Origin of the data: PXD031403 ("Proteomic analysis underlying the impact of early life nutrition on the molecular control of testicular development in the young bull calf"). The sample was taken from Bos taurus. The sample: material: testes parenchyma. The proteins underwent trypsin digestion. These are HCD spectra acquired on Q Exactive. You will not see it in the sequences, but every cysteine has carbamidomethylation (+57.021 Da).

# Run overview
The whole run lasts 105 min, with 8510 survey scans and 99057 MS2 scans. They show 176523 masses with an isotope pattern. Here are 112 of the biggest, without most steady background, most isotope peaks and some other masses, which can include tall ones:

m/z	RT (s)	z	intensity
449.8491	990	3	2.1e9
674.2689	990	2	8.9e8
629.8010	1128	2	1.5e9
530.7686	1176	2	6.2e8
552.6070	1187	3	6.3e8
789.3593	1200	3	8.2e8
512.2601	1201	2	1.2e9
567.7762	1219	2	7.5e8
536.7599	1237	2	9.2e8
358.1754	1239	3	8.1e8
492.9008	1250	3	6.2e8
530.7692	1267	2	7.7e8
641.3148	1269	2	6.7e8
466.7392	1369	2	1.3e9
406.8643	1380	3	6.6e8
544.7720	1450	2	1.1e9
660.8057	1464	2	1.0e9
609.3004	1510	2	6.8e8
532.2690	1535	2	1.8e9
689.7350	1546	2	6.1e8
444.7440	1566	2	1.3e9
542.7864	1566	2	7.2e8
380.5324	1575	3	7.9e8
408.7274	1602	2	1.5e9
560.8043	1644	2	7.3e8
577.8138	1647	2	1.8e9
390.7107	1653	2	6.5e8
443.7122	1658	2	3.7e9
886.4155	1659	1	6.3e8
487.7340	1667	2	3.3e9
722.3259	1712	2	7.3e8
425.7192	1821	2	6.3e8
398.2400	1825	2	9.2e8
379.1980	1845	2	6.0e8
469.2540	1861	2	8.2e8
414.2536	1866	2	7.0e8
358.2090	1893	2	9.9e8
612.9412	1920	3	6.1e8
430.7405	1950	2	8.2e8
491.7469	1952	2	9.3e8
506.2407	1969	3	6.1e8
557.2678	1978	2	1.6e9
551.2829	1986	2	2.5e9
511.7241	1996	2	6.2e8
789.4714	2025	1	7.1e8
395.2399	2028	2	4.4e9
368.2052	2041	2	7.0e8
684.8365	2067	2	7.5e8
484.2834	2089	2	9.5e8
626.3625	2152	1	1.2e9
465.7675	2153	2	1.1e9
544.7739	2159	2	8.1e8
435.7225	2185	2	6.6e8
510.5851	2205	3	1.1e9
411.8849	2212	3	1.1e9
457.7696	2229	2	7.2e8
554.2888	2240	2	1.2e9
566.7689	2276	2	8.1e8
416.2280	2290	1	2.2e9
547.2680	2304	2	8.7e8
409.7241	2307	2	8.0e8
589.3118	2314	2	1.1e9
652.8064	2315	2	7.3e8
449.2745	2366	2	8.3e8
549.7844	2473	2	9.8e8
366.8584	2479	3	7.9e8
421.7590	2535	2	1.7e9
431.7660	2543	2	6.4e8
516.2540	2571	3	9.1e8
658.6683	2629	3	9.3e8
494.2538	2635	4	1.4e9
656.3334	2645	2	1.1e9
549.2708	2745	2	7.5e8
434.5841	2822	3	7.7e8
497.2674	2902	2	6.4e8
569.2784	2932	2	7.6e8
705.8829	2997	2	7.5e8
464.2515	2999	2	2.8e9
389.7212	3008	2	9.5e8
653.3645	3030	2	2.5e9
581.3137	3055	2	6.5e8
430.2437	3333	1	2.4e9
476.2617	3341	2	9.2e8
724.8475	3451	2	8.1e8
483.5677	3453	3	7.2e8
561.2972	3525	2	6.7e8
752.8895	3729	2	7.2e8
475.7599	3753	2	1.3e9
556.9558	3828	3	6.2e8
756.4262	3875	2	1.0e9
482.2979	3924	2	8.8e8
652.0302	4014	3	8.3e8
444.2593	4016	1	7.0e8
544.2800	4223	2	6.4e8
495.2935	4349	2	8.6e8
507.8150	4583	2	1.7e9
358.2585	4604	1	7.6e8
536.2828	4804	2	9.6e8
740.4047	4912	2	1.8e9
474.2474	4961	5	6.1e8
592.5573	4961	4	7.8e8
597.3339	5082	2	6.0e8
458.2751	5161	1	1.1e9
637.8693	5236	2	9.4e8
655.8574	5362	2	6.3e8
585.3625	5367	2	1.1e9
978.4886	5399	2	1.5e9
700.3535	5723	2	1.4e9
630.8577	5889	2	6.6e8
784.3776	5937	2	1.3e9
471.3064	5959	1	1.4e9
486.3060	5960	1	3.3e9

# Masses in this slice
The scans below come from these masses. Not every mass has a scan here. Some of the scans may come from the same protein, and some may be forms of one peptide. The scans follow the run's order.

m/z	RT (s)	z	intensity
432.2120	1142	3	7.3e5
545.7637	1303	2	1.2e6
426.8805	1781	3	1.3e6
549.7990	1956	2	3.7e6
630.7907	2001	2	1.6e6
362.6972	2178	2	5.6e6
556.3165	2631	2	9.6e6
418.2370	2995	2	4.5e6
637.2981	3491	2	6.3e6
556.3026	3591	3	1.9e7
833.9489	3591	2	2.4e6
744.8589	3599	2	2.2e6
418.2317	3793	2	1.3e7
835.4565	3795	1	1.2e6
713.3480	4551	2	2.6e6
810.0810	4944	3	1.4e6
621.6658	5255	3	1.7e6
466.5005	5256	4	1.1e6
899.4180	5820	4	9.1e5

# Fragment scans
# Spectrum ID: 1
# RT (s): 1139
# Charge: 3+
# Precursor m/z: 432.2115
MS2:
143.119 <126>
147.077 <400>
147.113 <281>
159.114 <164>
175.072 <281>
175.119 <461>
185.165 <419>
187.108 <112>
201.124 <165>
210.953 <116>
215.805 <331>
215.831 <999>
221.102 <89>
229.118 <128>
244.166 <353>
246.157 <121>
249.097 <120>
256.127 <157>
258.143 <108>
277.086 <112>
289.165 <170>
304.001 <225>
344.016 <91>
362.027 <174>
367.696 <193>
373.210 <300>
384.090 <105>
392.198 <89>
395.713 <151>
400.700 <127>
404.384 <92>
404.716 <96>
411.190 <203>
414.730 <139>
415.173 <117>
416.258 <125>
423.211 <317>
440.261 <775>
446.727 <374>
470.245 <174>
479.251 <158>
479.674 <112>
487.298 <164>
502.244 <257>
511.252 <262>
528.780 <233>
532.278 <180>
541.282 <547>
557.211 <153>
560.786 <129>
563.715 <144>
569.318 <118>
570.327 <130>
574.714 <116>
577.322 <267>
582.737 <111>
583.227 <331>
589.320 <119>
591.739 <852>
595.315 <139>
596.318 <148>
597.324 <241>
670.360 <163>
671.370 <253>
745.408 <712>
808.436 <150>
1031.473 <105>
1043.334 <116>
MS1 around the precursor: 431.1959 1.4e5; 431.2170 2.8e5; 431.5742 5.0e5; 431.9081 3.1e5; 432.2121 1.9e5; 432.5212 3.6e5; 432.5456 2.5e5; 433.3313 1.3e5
Fragment assignments: {"y(1) +R": 175.119, "y(4) +PAP": 440.261, "y(5) +H": 577.322, "y(5)(2+)": 289.165, "y(7) +PA": 745.408, "y(7)(2+)": 373.210, "y(8)(2+) +M(ox)": 446.727, "y(9)(2+) +E": 511.252, "y(10)(2+) +V": 560.786, "b(2) +SS": 175.072, "y(8)-64(2+)": 414.730, "y(9)-64(2+)": 479.251, "y(9)-18(2+)": 502.244, "b(3)-18": 256.127, "a(2)": 147.077}
Candidate peptides:
#1 SSVEM(ox)PAHPAPR | secure
Source protein: ubiquitinyl hydrolase 1 (USP28, A0A3Q1MDU2)

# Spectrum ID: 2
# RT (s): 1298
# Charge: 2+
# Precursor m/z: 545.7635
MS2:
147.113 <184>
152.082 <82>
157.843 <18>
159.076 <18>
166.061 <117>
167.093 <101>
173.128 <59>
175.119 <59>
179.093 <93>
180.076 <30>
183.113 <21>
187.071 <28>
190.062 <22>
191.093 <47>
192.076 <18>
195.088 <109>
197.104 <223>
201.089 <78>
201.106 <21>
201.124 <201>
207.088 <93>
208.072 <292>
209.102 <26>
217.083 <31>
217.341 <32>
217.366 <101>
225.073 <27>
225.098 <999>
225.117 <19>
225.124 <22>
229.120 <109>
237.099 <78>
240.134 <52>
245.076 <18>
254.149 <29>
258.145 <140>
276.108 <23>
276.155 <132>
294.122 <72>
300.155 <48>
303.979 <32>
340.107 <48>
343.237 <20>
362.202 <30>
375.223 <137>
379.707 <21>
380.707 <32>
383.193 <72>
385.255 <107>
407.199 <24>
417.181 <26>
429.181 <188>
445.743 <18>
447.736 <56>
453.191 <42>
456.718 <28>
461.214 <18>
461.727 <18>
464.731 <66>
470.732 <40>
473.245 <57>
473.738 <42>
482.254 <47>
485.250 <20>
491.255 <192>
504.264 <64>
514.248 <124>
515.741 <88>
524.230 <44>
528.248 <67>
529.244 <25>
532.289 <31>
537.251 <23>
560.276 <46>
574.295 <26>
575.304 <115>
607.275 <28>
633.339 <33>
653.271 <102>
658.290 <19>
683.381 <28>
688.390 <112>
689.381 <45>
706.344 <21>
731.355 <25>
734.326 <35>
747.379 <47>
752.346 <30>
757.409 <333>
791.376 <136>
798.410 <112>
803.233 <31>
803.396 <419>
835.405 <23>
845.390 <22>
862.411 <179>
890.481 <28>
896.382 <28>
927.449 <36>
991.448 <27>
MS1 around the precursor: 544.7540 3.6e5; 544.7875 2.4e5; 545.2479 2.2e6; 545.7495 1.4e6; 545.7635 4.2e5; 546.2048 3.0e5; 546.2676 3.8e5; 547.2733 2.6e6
Fragment assignments: {"y(1) +R": 175.119, "y(3) +PI": 385.255, "y(4) +M(ox)": 532.289, "y(5) +T": 633.339, "y(6) +N": 747.379, "y(7) +D": 862.411, "y(8) +E": 991.448, "b(2) +VE": 229.120, "y(6)-64": 683.381, "y(7)-64": 798.410, "y(7)-17": 845.390, "y(8)-64": 927.449, "a(2)": 201.124, "precursor-17(2+)": 537.251}
Candidate peptides:
#1 VEDNTM(ox)PIR | probable
Source protein: Heterochromatin protein 1-binding protein 3 (HP1BP3, Q08DU9)

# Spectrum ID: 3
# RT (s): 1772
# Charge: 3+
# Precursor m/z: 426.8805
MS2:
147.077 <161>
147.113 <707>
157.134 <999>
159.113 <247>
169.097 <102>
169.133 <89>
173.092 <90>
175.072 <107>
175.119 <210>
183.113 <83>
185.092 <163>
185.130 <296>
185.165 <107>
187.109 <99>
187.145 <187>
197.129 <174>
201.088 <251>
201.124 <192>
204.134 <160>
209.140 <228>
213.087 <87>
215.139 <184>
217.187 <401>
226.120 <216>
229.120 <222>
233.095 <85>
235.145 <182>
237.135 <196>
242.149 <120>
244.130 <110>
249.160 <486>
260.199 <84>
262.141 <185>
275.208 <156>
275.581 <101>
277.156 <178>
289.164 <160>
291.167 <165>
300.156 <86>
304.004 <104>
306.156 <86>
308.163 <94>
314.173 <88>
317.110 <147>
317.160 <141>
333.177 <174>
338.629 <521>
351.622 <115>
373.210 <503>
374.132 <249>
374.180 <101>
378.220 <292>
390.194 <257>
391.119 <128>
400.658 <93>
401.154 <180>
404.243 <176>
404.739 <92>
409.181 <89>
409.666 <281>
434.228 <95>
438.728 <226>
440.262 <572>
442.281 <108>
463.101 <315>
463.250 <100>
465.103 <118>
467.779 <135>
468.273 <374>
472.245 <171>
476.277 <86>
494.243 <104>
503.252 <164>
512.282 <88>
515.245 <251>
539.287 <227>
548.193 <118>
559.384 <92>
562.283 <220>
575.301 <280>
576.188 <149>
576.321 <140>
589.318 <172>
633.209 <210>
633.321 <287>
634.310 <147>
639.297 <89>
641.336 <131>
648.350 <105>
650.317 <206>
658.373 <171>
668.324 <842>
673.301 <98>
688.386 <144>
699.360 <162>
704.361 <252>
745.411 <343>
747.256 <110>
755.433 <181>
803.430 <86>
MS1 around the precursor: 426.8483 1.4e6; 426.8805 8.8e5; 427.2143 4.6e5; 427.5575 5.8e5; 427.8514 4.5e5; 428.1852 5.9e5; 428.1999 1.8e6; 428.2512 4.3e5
Relative to scan 1, the neutral mass is about 15.99 Da lighter. Shared peaks include that scan's b(2), y(1), y(4), y(5)(2+), y(7) and y(7)(2+). Shifted by that mass, divided by the ion's charge: that scan's y(8)(2+) to 438.728, y(9)(2+) to 503.252.
Fragment assignments: {"y(1) +R": 175.119, "y(4) +PAP": 440.262, "y(5)(2+) +H": 289.164, "y(7) +PA": 745.411, "y(7)(2+)": 373.210, "y(8)(2+) +M": 438.728, "y(9)(2+) +E": 503.252, "b(2) +SS": 175.072, "y(9)-18(2+)": 494.243, "a(2)": 147.077}
Candidate peptides:
#1 SSVEMPAHPAPR | probable
Source protein: ubiquitinyl hydrolase 1 (USP28, A0A3Q1MDU2)
Further peaks fit a co-eluting peptide: YLAEVAAGDDKK, 3+, precursor 427.22. Ions: y(1) 147.113, y(2) 275.208, b(2) 277.156, y(5) 562.283, y(6) 633.321, y(7) 704.361, y(8) 803.430

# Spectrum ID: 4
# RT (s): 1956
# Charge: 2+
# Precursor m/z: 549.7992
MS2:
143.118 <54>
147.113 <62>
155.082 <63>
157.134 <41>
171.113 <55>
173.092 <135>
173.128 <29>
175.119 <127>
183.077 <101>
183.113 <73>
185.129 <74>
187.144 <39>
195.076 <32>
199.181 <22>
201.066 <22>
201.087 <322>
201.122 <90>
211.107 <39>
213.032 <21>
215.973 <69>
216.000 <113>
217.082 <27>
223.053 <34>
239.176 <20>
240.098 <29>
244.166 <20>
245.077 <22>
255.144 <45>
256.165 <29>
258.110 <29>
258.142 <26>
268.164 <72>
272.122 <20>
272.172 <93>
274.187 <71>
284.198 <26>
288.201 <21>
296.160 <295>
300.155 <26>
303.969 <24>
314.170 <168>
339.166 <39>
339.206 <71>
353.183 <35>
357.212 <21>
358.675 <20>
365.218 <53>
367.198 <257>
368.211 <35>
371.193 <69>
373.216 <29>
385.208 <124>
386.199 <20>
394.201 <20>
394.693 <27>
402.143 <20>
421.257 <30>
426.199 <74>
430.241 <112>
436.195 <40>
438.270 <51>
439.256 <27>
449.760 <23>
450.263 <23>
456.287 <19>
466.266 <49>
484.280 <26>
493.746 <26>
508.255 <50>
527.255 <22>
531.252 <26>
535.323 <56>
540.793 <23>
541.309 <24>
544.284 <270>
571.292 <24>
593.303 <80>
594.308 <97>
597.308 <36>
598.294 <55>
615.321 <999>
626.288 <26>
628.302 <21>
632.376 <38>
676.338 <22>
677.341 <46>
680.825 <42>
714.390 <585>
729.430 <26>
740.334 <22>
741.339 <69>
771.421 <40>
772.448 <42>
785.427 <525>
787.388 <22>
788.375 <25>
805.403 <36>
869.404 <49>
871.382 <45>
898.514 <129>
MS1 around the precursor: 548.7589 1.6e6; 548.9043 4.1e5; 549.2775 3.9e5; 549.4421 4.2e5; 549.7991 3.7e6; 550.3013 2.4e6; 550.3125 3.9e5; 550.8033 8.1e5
Fragment assignments: {"y(1) +R": 175.119, "y(2) +P": 272.172, "y(3) +T": 373.216, "y(4) +G": 430.241, "y(5) +N": 544.284, "y(6) +A": 615.321, "y(7) +V": 714.390, "y(8) +A": 785.427, "y(9) +L": 898.514, "y(9)(2+)": 449.760, "b(2) +EA": 201.087, "b(3) +L": 314.170, "b(4) +A": 385.208, "b(5) +V": 484.280, "y(2)-17": 255.144, "y(5)-17": 527.255, "y(6)-18": 597.308, "y(6)-17": 598.294, "b(2)-18": 183.077, "b(3)-18": 296.160, "b(4)-18": 367.198, "b(5)-18": 466.266, "a(2)": 173.092, "a(4)": 357.212, "precursor-18(2+)": 540.793, "internal AV-28": 143.118, "internal AL-28": 157.134, "internal AV": 171.113, "internal AL": 185.129, "internal ALA": 256.165, "internal LAV": 284.198, "y(9)(2+)+i": 450.263}
Candidate peptides:
#1 EALAVANGTPR | secure
Source protein: Aldehyde dehydrogenase family 16 member A1 (ALDH16A1, A6QR56)

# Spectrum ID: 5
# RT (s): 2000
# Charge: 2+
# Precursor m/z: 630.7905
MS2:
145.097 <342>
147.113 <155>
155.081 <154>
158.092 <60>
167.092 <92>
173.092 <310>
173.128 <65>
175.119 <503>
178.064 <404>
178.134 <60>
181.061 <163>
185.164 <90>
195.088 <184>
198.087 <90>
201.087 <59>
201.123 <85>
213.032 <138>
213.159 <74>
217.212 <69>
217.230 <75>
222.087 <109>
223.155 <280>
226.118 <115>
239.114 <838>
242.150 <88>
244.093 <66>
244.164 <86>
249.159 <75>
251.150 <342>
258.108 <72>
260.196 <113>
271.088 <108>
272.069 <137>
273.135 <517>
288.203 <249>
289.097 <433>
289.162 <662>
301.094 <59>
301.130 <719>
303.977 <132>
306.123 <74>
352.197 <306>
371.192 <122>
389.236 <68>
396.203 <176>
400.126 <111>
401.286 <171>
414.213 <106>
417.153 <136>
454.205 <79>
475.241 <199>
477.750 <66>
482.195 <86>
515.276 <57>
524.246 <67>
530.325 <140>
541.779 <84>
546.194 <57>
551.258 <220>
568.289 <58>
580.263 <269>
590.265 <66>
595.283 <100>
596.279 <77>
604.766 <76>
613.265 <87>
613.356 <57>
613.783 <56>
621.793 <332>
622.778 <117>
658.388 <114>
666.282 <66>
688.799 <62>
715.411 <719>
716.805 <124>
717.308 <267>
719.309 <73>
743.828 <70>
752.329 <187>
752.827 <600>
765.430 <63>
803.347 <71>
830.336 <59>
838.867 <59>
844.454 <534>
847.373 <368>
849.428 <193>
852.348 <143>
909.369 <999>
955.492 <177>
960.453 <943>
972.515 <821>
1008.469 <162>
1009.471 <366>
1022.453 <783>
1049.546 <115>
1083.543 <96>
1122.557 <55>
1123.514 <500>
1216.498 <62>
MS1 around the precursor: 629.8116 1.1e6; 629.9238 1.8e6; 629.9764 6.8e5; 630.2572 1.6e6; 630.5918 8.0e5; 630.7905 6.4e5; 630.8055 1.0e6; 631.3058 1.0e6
Fragment assignments: {"y(1) +R": 175.119, "y(3) +NW": 475.241, "y(4) +D": 590.265, "y(5) +E": 719.309, "y(6) +Q": 847.373, "y(7) +I": 960.453, "y(8) +Y": 1123.514, "b(2) +HY": 301.130, "b(3) +I": 414.213, "y(1)-17": 158.092, "y(6)-17": 830.336, "b(3)-18": 396.203, "a(2)": 273.135, "precursor-18(2+)": 621.793, "internal IQE": 371.192}
Candidate peptides:
#1 HYIQEDNWR | secure
Source protein: ubiquitinyl hydrolase 1 (USP28, A0A3Q1MDU2)

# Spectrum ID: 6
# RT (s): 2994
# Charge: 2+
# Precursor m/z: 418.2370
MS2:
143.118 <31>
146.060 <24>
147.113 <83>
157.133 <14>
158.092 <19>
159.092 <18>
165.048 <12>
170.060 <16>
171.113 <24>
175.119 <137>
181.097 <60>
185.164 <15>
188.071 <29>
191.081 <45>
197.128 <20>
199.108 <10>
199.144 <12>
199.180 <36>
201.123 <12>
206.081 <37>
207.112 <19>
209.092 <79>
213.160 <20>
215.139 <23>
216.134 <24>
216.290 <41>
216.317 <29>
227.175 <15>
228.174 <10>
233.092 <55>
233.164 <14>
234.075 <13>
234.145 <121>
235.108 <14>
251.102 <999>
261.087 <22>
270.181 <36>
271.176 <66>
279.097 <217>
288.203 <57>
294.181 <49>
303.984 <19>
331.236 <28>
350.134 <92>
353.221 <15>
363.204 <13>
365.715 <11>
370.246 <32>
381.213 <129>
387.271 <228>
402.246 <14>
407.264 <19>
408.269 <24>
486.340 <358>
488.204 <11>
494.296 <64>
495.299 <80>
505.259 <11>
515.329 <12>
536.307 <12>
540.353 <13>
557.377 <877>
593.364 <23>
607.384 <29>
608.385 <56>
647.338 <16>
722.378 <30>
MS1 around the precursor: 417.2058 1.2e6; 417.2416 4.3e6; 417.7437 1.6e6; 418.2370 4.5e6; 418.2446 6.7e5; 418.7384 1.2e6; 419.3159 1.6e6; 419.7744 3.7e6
Fragment assignments: {"y(1) +R": 175.119, "y(2) +L": 288.203, "y(3) +V": 387.271, "y(4) +V": 486.340, "y(5) +A": 557.377, "b(2) +DY": 279.097, "b(3) +A": 350.134, "y(1)-17": 158.092, "y(2)-17": 271.176, "y(3)-17": 370.246, "y(5)-17": 540.353, "b(2)-18": 261.087, "a(2)": 251.102, "internal AV-28": 143.118, "internal AV": 171.113, "internal VL-28": 185.164, "internal VV": 199.144, "internal YA-28": 207.112, "internal VL": 213.160, "internal YA": 235.108, "internal AVV": 270.181}
Candidate peptides:
#1 DYAVVLR | secure
Source protein: glutamate carboxypeptidase II (FOLH1, F1MUP1)

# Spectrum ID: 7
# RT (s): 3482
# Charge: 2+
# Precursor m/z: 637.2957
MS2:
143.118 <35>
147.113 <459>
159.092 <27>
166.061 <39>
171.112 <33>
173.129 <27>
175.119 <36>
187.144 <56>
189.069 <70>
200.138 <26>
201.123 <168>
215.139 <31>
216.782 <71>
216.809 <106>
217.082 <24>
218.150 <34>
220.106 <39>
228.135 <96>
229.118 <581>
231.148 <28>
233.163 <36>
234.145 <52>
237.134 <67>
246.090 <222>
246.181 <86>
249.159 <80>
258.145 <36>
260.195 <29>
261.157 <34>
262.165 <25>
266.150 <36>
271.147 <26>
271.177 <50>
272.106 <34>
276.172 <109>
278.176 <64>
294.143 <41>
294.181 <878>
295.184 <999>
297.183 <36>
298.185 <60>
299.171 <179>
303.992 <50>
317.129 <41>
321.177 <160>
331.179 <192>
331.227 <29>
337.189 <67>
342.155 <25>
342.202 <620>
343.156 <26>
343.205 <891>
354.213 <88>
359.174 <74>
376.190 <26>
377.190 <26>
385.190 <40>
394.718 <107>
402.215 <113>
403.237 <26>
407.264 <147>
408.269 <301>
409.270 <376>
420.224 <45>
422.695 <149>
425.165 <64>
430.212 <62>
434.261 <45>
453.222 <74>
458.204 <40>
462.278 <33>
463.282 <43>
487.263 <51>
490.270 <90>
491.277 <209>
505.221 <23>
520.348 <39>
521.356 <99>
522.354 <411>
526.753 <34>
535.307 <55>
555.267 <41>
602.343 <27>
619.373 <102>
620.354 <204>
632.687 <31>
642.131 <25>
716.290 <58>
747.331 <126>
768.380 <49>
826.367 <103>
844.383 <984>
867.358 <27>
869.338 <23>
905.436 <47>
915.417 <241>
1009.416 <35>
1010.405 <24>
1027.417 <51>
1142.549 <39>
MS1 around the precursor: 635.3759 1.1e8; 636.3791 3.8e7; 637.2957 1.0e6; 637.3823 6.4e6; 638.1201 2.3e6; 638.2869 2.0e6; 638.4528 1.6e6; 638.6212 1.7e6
Fragment assignments: {"y(1) +K": 147.113, "y(3) +SW": 420.224, "y(6) +PDD": 747.331, "y(7) +P": 844.383, "y(7)(2+)": 422.695, "y(8) +A": 915.417, "y(11) +GGL": 1142.549, "b(2) +MG": 189.069, "b(3) +G": 246.090, "b(4) +L": 359.174, "b(5) +A": 430.212, "y(3)-18": 402.215, "y(7)-18": 826.367, "a(4)": 331.179, "internal GGL": 228.135, "internal APP": 266.150, "internal GGLA": 299.171, "internal PPDD": 425.165, "imm W": 159.092}
Candidate peptides:
#1 MGGLAPPDDSWK | secure
Source protein: glutamate carboxypeptidase II (FOLH1, F1MUP1)

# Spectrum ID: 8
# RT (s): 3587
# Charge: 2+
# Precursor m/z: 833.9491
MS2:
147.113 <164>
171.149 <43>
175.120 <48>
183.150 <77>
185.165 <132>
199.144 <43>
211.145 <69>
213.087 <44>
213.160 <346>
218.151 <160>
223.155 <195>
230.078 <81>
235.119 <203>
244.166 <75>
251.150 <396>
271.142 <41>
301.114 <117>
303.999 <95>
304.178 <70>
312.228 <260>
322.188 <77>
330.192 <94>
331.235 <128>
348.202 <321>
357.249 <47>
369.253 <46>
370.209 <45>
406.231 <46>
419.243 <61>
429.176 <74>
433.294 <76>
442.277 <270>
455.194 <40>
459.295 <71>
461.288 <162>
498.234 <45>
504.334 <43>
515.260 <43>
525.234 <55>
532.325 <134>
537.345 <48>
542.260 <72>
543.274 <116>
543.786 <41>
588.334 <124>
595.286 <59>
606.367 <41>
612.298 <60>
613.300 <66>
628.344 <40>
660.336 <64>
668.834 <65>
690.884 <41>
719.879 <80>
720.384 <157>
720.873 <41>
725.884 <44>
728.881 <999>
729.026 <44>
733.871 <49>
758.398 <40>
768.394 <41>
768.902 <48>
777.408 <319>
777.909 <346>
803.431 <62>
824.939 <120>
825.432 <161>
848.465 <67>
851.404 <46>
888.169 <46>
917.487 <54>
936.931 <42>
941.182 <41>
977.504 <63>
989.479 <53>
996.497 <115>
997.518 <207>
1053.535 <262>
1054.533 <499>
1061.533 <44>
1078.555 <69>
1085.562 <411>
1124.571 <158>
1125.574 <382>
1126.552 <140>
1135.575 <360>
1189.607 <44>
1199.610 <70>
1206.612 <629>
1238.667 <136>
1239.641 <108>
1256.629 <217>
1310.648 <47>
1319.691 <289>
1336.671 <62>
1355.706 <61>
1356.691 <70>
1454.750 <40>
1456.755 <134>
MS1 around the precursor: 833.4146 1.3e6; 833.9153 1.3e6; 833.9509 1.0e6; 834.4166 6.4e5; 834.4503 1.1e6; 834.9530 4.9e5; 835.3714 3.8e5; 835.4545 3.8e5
Fragment assignments: {"y(1) +K": 147.113, "y(2) +A": 218.151, "y(3) +L": 331.235, "y(4) +Q": 459.295, "y(5) +F": 606.367, "y(7) +QN": 848.465, "y(8) +E": 977.504, "y(9) +T": 1078.555, "y(10) +G": 1135.575, "y(11) +A": 1206.612, "y(12) +L": 1319.691, "y(13) +H": 1456.755, "y(13)(2+)": 728.881, "y(14)(2+) +P": 777.408, "b(2) +IP": 211.145, "b(3) +H": 348.202, "b(4) +L": 461.288, "b(5) +A": 532.325, "b(10)": 1061.533, "b(12) +FQ": 1336.671, "b(12)(2+)": 668.834, "y(13)-18(2+)": 719.879, "y(14)-18(2+)": 768.394, "y(14)-17(2+)": 768.902, "b(3)-18": 330.192, "a(2)": 183.150, "a(4)": 433.294, "a(5)": 504.334, "precursor-18(2+)": 824.939, "precursor-17(2+)": 825.432, "internal HLA": 322.188, "internal PHLA": 419.243, "y(14)(2+)+i": 777.909}
Candidate peptides:
#1 IPHLAGTEQNFQLAK | secure
Source protein: glutamate carboxypeptidase II (FOLH1, F1MUP1)
Further peaks fit a co-eluting peptide: DGGAQLAGPAAEADPLGR, 2+, precursor 833.41. Ions: y(1) 175.120, b(3) 230.078, b(4) 301.114, b(5) 429.176, y(4) 442.277, b(6) 542.260, y(6) 628.344, y(11) 1053.535, y(12) 1124.571

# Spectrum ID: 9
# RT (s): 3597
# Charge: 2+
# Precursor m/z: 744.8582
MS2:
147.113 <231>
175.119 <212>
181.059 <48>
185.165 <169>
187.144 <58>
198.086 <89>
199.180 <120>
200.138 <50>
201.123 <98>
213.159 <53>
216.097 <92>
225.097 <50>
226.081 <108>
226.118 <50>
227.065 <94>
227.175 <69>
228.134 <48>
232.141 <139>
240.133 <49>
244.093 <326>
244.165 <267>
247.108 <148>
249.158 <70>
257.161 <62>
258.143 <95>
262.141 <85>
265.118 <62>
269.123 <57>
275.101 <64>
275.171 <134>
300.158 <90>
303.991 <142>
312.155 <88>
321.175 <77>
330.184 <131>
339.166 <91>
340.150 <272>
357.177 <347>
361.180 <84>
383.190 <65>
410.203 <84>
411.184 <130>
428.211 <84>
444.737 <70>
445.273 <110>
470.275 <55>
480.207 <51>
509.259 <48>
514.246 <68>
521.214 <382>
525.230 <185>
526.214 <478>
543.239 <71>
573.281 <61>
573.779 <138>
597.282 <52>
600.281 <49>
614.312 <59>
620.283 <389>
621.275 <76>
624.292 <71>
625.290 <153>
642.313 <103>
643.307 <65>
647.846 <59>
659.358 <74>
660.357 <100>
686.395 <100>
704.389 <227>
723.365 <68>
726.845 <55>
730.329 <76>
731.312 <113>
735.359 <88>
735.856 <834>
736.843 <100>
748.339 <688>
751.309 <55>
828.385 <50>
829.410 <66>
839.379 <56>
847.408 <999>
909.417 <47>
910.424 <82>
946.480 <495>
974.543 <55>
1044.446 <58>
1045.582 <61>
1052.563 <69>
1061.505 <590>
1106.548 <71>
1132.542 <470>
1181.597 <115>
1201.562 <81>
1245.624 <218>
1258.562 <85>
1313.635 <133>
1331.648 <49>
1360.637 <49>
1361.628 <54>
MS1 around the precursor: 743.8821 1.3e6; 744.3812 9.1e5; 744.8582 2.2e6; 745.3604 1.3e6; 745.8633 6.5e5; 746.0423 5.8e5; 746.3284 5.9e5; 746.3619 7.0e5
Fragment assignments: {"y(1) +R": 175.119, "y(2) +G": 232.141, "y(3) +E": 361.180, "y(4) +C": 521.214, "y(5) +V": 620.283, "y(6) +Q": 748.339, "y(7) +V": 847.408, "y(8) +V": 946.480, "y(9) +D": 1061.505, "y(10) +A": 1132.542, "y(11) +L": 1245.624, "y(12) +D": 1360.637, "b(2) +QD": 244.093, "b(3) +L": 357.177, "b(4) +A": 428.211, "b(5) +D": 543.239, "b(6) +V": 642.313, "y(6)-18": 730.329, "y(6)-17": 731.312, "y(11)-18(2+)": 614.312, "b(2)-18": 226.081, "b(2)-17": 227.065, "b(3)-18": 339.166, "b(3)-17": 340.150, "b(4)-18": 410.203, "b(4)-17": 411.184, "b(5)-18": 525.230, "b(5)-17": 526.214, "b(6)-18": 624.292, "b(6)-17": 625.290, "b(7)-18": 723.365, "a(2)": 216.097, "precursor-18(2+)": 735.856, "internal VQ-28": 200.138, "internal VQ": 228.134, "internal DLA": 300.158}
Candidate peptides:
#1 QDLADVVQVCEGR | secure
Source protein: Cytoplasmic dynein 1 heavy chain 1 (DYNC1H1, E1BDX8)

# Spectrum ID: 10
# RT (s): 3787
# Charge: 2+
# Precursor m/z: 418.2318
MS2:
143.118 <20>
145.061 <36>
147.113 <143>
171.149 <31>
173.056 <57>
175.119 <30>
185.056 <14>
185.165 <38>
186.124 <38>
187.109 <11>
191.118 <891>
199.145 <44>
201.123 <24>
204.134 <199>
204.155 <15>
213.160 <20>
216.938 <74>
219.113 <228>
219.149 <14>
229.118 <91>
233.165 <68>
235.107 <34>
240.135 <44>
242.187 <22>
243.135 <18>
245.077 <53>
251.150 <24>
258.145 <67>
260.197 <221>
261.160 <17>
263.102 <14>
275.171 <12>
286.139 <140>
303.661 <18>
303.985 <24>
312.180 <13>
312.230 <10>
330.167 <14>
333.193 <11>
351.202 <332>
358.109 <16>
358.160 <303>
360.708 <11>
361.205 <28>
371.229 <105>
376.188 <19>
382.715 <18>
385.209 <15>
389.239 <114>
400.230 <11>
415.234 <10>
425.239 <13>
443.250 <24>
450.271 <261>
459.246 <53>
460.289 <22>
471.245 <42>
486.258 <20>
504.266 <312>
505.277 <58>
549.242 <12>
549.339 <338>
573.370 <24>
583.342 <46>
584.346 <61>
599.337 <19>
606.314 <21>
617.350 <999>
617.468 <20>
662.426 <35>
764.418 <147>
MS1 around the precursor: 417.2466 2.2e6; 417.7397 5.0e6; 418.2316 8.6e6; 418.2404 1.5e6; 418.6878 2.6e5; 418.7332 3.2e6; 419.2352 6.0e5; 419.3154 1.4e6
Fragment assignments: {"y(1) +K": 147.113, "y(2) +L": 260.197, "y(3) +E": 389.239, "y(4) +D": 504.266, "y(5) +L": 617.350, "y(6) +F": 764.418, "y(6)(2+)": 382.715, "b(2) +AF": 219.113, "y(2)-18": 242.187, "y(3)-18": 371.229, "y(4)-18": 486.258, "y(5)-18": 599.337, "a(2)": 191.118, "internal LD-28": 201.123, "internal LD": 229.118, "internal FL-28": 233.165, "internal EL": 243.135, "internal DE": 245.077, "internal FL": 261.160, "internal LDE": 358.160, "internal FLD": 376.188, "internal LDEL": 471.245}
Candidate peptides:
#1 AFLDELK | secure
Source protein: glutamate carboxypeptidase II (FOLH1, F1MUP1)
Further peaks fit a co-eluting peptide: DGLVVFGK, 2+, precursor 417.74. Ions: b(2) 173.056, y(2) 204.134, b(3) 286.139, y(3) 351.202, b(4) 385.209, y(4) 450.271, y(5) 549.339, y(6) 662.426

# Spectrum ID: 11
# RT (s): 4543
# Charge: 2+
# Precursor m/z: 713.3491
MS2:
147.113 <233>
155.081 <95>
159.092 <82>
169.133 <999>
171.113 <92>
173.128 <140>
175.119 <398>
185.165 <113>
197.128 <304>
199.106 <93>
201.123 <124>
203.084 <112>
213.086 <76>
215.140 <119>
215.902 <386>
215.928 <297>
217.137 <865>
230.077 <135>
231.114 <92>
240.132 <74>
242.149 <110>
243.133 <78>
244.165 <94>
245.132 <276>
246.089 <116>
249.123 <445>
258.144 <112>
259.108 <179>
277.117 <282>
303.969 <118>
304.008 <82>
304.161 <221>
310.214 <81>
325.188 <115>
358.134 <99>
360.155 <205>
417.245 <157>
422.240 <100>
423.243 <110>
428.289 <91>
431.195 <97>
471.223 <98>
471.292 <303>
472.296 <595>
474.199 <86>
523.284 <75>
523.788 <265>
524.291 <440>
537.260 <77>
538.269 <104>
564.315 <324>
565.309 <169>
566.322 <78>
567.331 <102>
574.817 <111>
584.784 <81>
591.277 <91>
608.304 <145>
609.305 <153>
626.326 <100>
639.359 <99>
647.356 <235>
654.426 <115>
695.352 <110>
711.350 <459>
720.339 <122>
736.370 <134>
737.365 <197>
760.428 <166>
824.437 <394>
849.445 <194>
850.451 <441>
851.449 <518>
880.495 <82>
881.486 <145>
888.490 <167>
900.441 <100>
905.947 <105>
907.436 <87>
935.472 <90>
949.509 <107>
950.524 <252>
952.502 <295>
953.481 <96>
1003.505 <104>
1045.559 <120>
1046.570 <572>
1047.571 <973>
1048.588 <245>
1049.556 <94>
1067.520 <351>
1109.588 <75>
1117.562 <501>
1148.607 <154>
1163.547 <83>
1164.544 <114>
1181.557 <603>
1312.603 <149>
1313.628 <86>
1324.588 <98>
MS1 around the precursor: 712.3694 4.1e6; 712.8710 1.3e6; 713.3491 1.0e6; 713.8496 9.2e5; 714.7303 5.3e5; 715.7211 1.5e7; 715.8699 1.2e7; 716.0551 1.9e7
Fragment assignments: {"y(1) +R": 175.119, "y(2) +E": 304.161, "y(3) +L": 417.245, "y(4) +F": 564.315, "y(5) +M(ox)": 711.350, "y(6) +L": 824.437, "y(8) +DQ": 1067.520, "y(9) +N": 1181.557, "y(10) +M": 1312.603, "b(2) +IM": 245.132, "b(4) +ND": 474.199, "y(7)-64": 888.490, "y(7)-17": 935.472, "y(9)-64": 1117.562, "y(9)-18": 1163.547, "y(9)-17": 1164.544, "a(2)": 217.137, "internal NDQ": 358.134, "internal NDQL": 471.223}
Candidate peptides:
#1 IMNDQLM(ox)FLER | secure
Source protein: glutamate carboxypeptidase II (FOLH1, F1MUP1)

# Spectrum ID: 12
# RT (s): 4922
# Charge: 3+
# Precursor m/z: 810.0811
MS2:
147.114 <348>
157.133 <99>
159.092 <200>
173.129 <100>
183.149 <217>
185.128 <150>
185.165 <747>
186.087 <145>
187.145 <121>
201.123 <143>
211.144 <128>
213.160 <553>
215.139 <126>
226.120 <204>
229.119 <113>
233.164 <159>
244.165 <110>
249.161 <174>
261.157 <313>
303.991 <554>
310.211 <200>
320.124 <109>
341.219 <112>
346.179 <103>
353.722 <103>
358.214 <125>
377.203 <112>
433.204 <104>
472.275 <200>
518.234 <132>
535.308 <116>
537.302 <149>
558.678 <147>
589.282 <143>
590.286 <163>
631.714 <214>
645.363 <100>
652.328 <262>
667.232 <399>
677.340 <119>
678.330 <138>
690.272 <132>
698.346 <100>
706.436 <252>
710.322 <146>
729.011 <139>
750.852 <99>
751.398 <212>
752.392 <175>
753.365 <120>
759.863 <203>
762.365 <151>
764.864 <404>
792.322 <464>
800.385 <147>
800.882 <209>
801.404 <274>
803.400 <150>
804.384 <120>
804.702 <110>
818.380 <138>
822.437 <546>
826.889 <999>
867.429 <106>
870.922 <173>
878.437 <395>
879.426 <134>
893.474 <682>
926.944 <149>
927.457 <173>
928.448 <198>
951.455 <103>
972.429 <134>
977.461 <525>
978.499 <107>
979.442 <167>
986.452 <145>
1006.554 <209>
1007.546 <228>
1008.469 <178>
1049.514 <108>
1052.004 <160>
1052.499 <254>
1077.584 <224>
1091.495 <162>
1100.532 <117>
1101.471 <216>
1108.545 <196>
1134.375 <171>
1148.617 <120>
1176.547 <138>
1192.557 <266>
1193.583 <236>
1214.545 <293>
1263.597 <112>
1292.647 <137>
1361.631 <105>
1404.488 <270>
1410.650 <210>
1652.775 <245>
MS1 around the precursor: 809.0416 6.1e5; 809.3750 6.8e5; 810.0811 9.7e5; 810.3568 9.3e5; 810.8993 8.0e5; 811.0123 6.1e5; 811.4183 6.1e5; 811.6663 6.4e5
Fragment assignments: {"y(1) +K": 147.114, "y(3) +TE": 377.203, "y(6) +PSH": 698.346, "y(8) +NC": 972.429, "y(9) +E": 1101.471, "y(10) +L": 1214.545, "y(14)": 1652.775, "y(14)(2+)": 826.889, "y(16)(2+) +SL": 926.944, "y(17)(2+) +Y": 1008.469, "y(18)(2+) +S": 1052.004, "y(19)(2+) +L": 1108.545, "b(2) +LV": 213.160, "y(12)-17": 1410.650, "y(14)-17(2+)": 818.380, "b(6)-18": 645.363, "a(2)": 185.165, "y(18)(2+)+i": 1052.499}
Candidate peptides:
#1 LVLSYSLPQNVLENCPSHTEK | secure
Source protein: ubiquitinyl hydrolase 1 (USP28, A0A3Q1MDU2)

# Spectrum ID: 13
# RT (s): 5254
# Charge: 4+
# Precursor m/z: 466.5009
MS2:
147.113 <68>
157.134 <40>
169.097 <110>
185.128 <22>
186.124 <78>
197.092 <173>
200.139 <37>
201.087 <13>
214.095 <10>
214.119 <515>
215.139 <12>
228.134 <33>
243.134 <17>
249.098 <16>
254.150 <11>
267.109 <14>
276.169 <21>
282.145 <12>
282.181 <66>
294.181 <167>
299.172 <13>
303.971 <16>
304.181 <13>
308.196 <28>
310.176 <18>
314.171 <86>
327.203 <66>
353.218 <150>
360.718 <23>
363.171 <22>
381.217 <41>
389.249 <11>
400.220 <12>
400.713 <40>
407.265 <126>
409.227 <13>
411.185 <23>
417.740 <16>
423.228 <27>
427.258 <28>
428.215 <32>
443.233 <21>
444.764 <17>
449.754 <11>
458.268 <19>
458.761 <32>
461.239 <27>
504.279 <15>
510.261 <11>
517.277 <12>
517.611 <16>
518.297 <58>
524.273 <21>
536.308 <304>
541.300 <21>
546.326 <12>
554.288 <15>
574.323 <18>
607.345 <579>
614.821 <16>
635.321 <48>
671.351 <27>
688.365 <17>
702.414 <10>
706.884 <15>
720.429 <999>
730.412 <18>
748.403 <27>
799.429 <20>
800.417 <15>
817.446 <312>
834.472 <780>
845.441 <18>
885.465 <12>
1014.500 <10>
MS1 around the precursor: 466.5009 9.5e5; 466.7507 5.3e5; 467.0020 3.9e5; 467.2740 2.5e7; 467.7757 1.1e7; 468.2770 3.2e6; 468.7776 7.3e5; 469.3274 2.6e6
Fragment assignments: {"y(2) +TR": 276.169, "y(3) +L": 389.249, "y(4) +D": 504.279, "y(5) +M": 635.321, "y(6) +I": 748.403, "y(7) +H": 885.465, "y(7)(2+)": 443.233, "y(8) +E": 1014.500, "y(10)(2+) +TL": 614.821, "y(11)(2+) +L": 671.351, "y(12)(2+) +A": 706.884, "y(13)(3+) +H": 517.277, "b(2) +AL": 185.128, "b(3) +E": 314.171, "y(3)-18(2+)": 186.124, "a(2)": 157.134, "y(13)(3+)+i": 517.611}
Candidate peptides:
#1 ALEHALTLEHIMDLTR | probable
Source protein: Cytoplasmic dynein 1 heavy chain 1 (DYNC1H1, E1BDX8)
Further peaks fit a co-eluting peptide: VNLAELFK, 2+, precursor 467.27. Ions: y(1) 147.113, b(2) 214.119, y(2) 294.181, b(3) 327.203, y(3) 407.265, y(4) 536.308, y(5) 607.345, y(6) 720.429, y(7) 834.472

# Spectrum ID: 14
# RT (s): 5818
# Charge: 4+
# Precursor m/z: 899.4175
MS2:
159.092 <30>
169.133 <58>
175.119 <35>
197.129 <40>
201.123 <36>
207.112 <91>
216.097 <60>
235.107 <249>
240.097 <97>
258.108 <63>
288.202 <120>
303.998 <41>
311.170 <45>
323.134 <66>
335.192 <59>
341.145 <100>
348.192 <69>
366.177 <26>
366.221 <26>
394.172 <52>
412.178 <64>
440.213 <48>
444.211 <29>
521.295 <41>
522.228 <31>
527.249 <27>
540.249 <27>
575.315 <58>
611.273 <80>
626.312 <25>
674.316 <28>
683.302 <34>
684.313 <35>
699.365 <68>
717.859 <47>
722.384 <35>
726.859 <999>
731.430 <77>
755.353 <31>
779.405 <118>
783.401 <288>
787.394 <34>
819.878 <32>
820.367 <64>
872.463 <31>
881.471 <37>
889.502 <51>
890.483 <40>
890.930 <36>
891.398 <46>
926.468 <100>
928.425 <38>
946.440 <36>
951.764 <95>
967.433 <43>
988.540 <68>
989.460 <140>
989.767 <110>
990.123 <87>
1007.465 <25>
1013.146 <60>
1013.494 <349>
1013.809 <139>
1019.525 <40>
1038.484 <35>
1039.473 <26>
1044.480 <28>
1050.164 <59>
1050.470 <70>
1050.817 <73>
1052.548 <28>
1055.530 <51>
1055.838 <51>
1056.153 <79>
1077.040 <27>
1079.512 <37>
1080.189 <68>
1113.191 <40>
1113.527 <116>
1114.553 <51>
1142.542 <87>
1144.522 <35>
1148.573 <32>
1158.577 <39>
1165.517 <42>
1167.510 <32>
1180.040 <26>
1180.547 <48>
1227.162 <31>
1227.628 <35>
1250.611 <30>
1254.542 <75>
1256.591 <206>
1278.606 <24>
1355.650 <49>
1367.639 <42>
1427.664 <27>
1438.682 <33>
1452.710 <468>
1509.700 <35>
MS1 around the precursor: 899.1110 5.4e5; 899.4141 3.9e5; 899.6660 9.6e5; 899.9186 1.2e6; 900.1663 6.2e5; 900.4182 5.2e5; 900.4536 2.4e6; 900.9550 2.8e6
Fragment assignments: {"y(1) +R": 175.119, "y(5)": 683.302, "y(6) +H": 820.367, "y(7) +F": 967.433, "y(8) +A": 1038.484, "y(9) +E": 1167.510, "y(10) +S": 1254.542, "y(11) +L": 1367.639, "y(11)(2+)": 684.313, "y(12) +A": 1438.682, "y(13) +A": 1509.700, "y(13)(2+)": 755.353, "y(14)(2+) +E": 819.878, "y(20)(2+)": 1144.522, "y(21)(2+) +A": 1180.040, "y(26)(3+)": 951.764, "y(27)(3+) +I": 989.460, "y(28)(3+) +A": 1013.146, "y(29)(3+) +Q": 1055.838, "y(30)(3+) +A": 1079.512, "y(31)(3+) +T": 1113.191, "b(2) +EQ": 258.108, "b(2)-18": 240.097, "b(3)-18": 341.145, "b(4)-18": 412.178, "b(5)-18": 540.249, "b(6)-18": 611.273, "b(14)-18": 1452.710, "b(14)-18(2+)": 726.859, "y(31)(3+)+i": 1113.527, "y(21)(2+)+i": 1180.547}
Candidate peptides:
#1 EQTAQAIANTAHAYENSGVEAALSEAFHEEYSR | secure
Source protein: ubiquitinyl hydrolase 1 (USP28, A0A3Q1MDU2)

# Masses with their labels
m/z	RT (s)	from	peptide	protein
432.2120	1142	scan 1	SSVEM(ox)PAHPAPR	USP28
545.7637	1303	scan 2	VEDNTM(ox)PIR	HP1BP3
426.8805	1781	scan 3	SSVEMPAHPAPR	USP28
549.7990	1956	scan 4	EALAVANGTPR	ALDH16A1
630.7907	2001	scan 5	HYIQEDNWR	USP28
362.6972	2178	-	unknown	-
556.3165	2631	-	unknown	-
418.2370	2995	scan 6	DYAVVLR	FOLH1
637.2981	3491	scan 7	MGGLAPPDDSWK	FOLH1
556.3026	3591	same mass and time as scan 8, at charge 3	IPHLAGTEQNFQLAK	FOLH1
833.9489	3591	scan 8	IPHLAGTEQNFQLAK	FOLH1
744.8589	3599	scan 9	QDLADVVQVCEGR	DYNC1H1
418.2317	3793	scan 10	AFLDELK	FOLH1
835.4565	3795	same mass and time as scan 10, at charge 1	AFLDELK	FOLH1
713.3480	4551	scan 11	IMNDQLM(ox)FLER	FOLH1
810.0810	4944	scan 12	LVLSYSLPQNVLENCPSHTEK	USP28
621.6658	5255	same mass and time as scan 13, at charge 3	ALEHALTLEHIMDLTR	DYNC1H1
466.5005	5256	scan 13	ALEHALTLEHIMDLTR	DYNC1H1
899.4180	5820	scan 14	EQTAQAIANTAHAYENSGVEAALSEAFHEEYSR	USP28

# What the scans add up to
- Scans 1, 3, 5, 12 and 14: 4 peptides of ubiquitinyl hydrolase 1 (USP28, A0A3Q1MDU2). These scans cover residues 162-182, 497-508, 657-665 and 722-754 of its 1023 residues.
- Scans 6, 7, 8, 10 and 11: 5 peptides of glutamate carboxypeptidase II (FOLH1, F1MUP1). These scans cover residues 60-66, 80-94, 313-324, 603-609 and 667-677 of its 754 residues.
- Scans 9 and 13: 2 peptides of Cytoplasmic dynein 1 heavy chain 1 (DYNC1H1, E1BDX8). These scans cover residues 2461-2476 and 4454-4466 of its 4671 residues.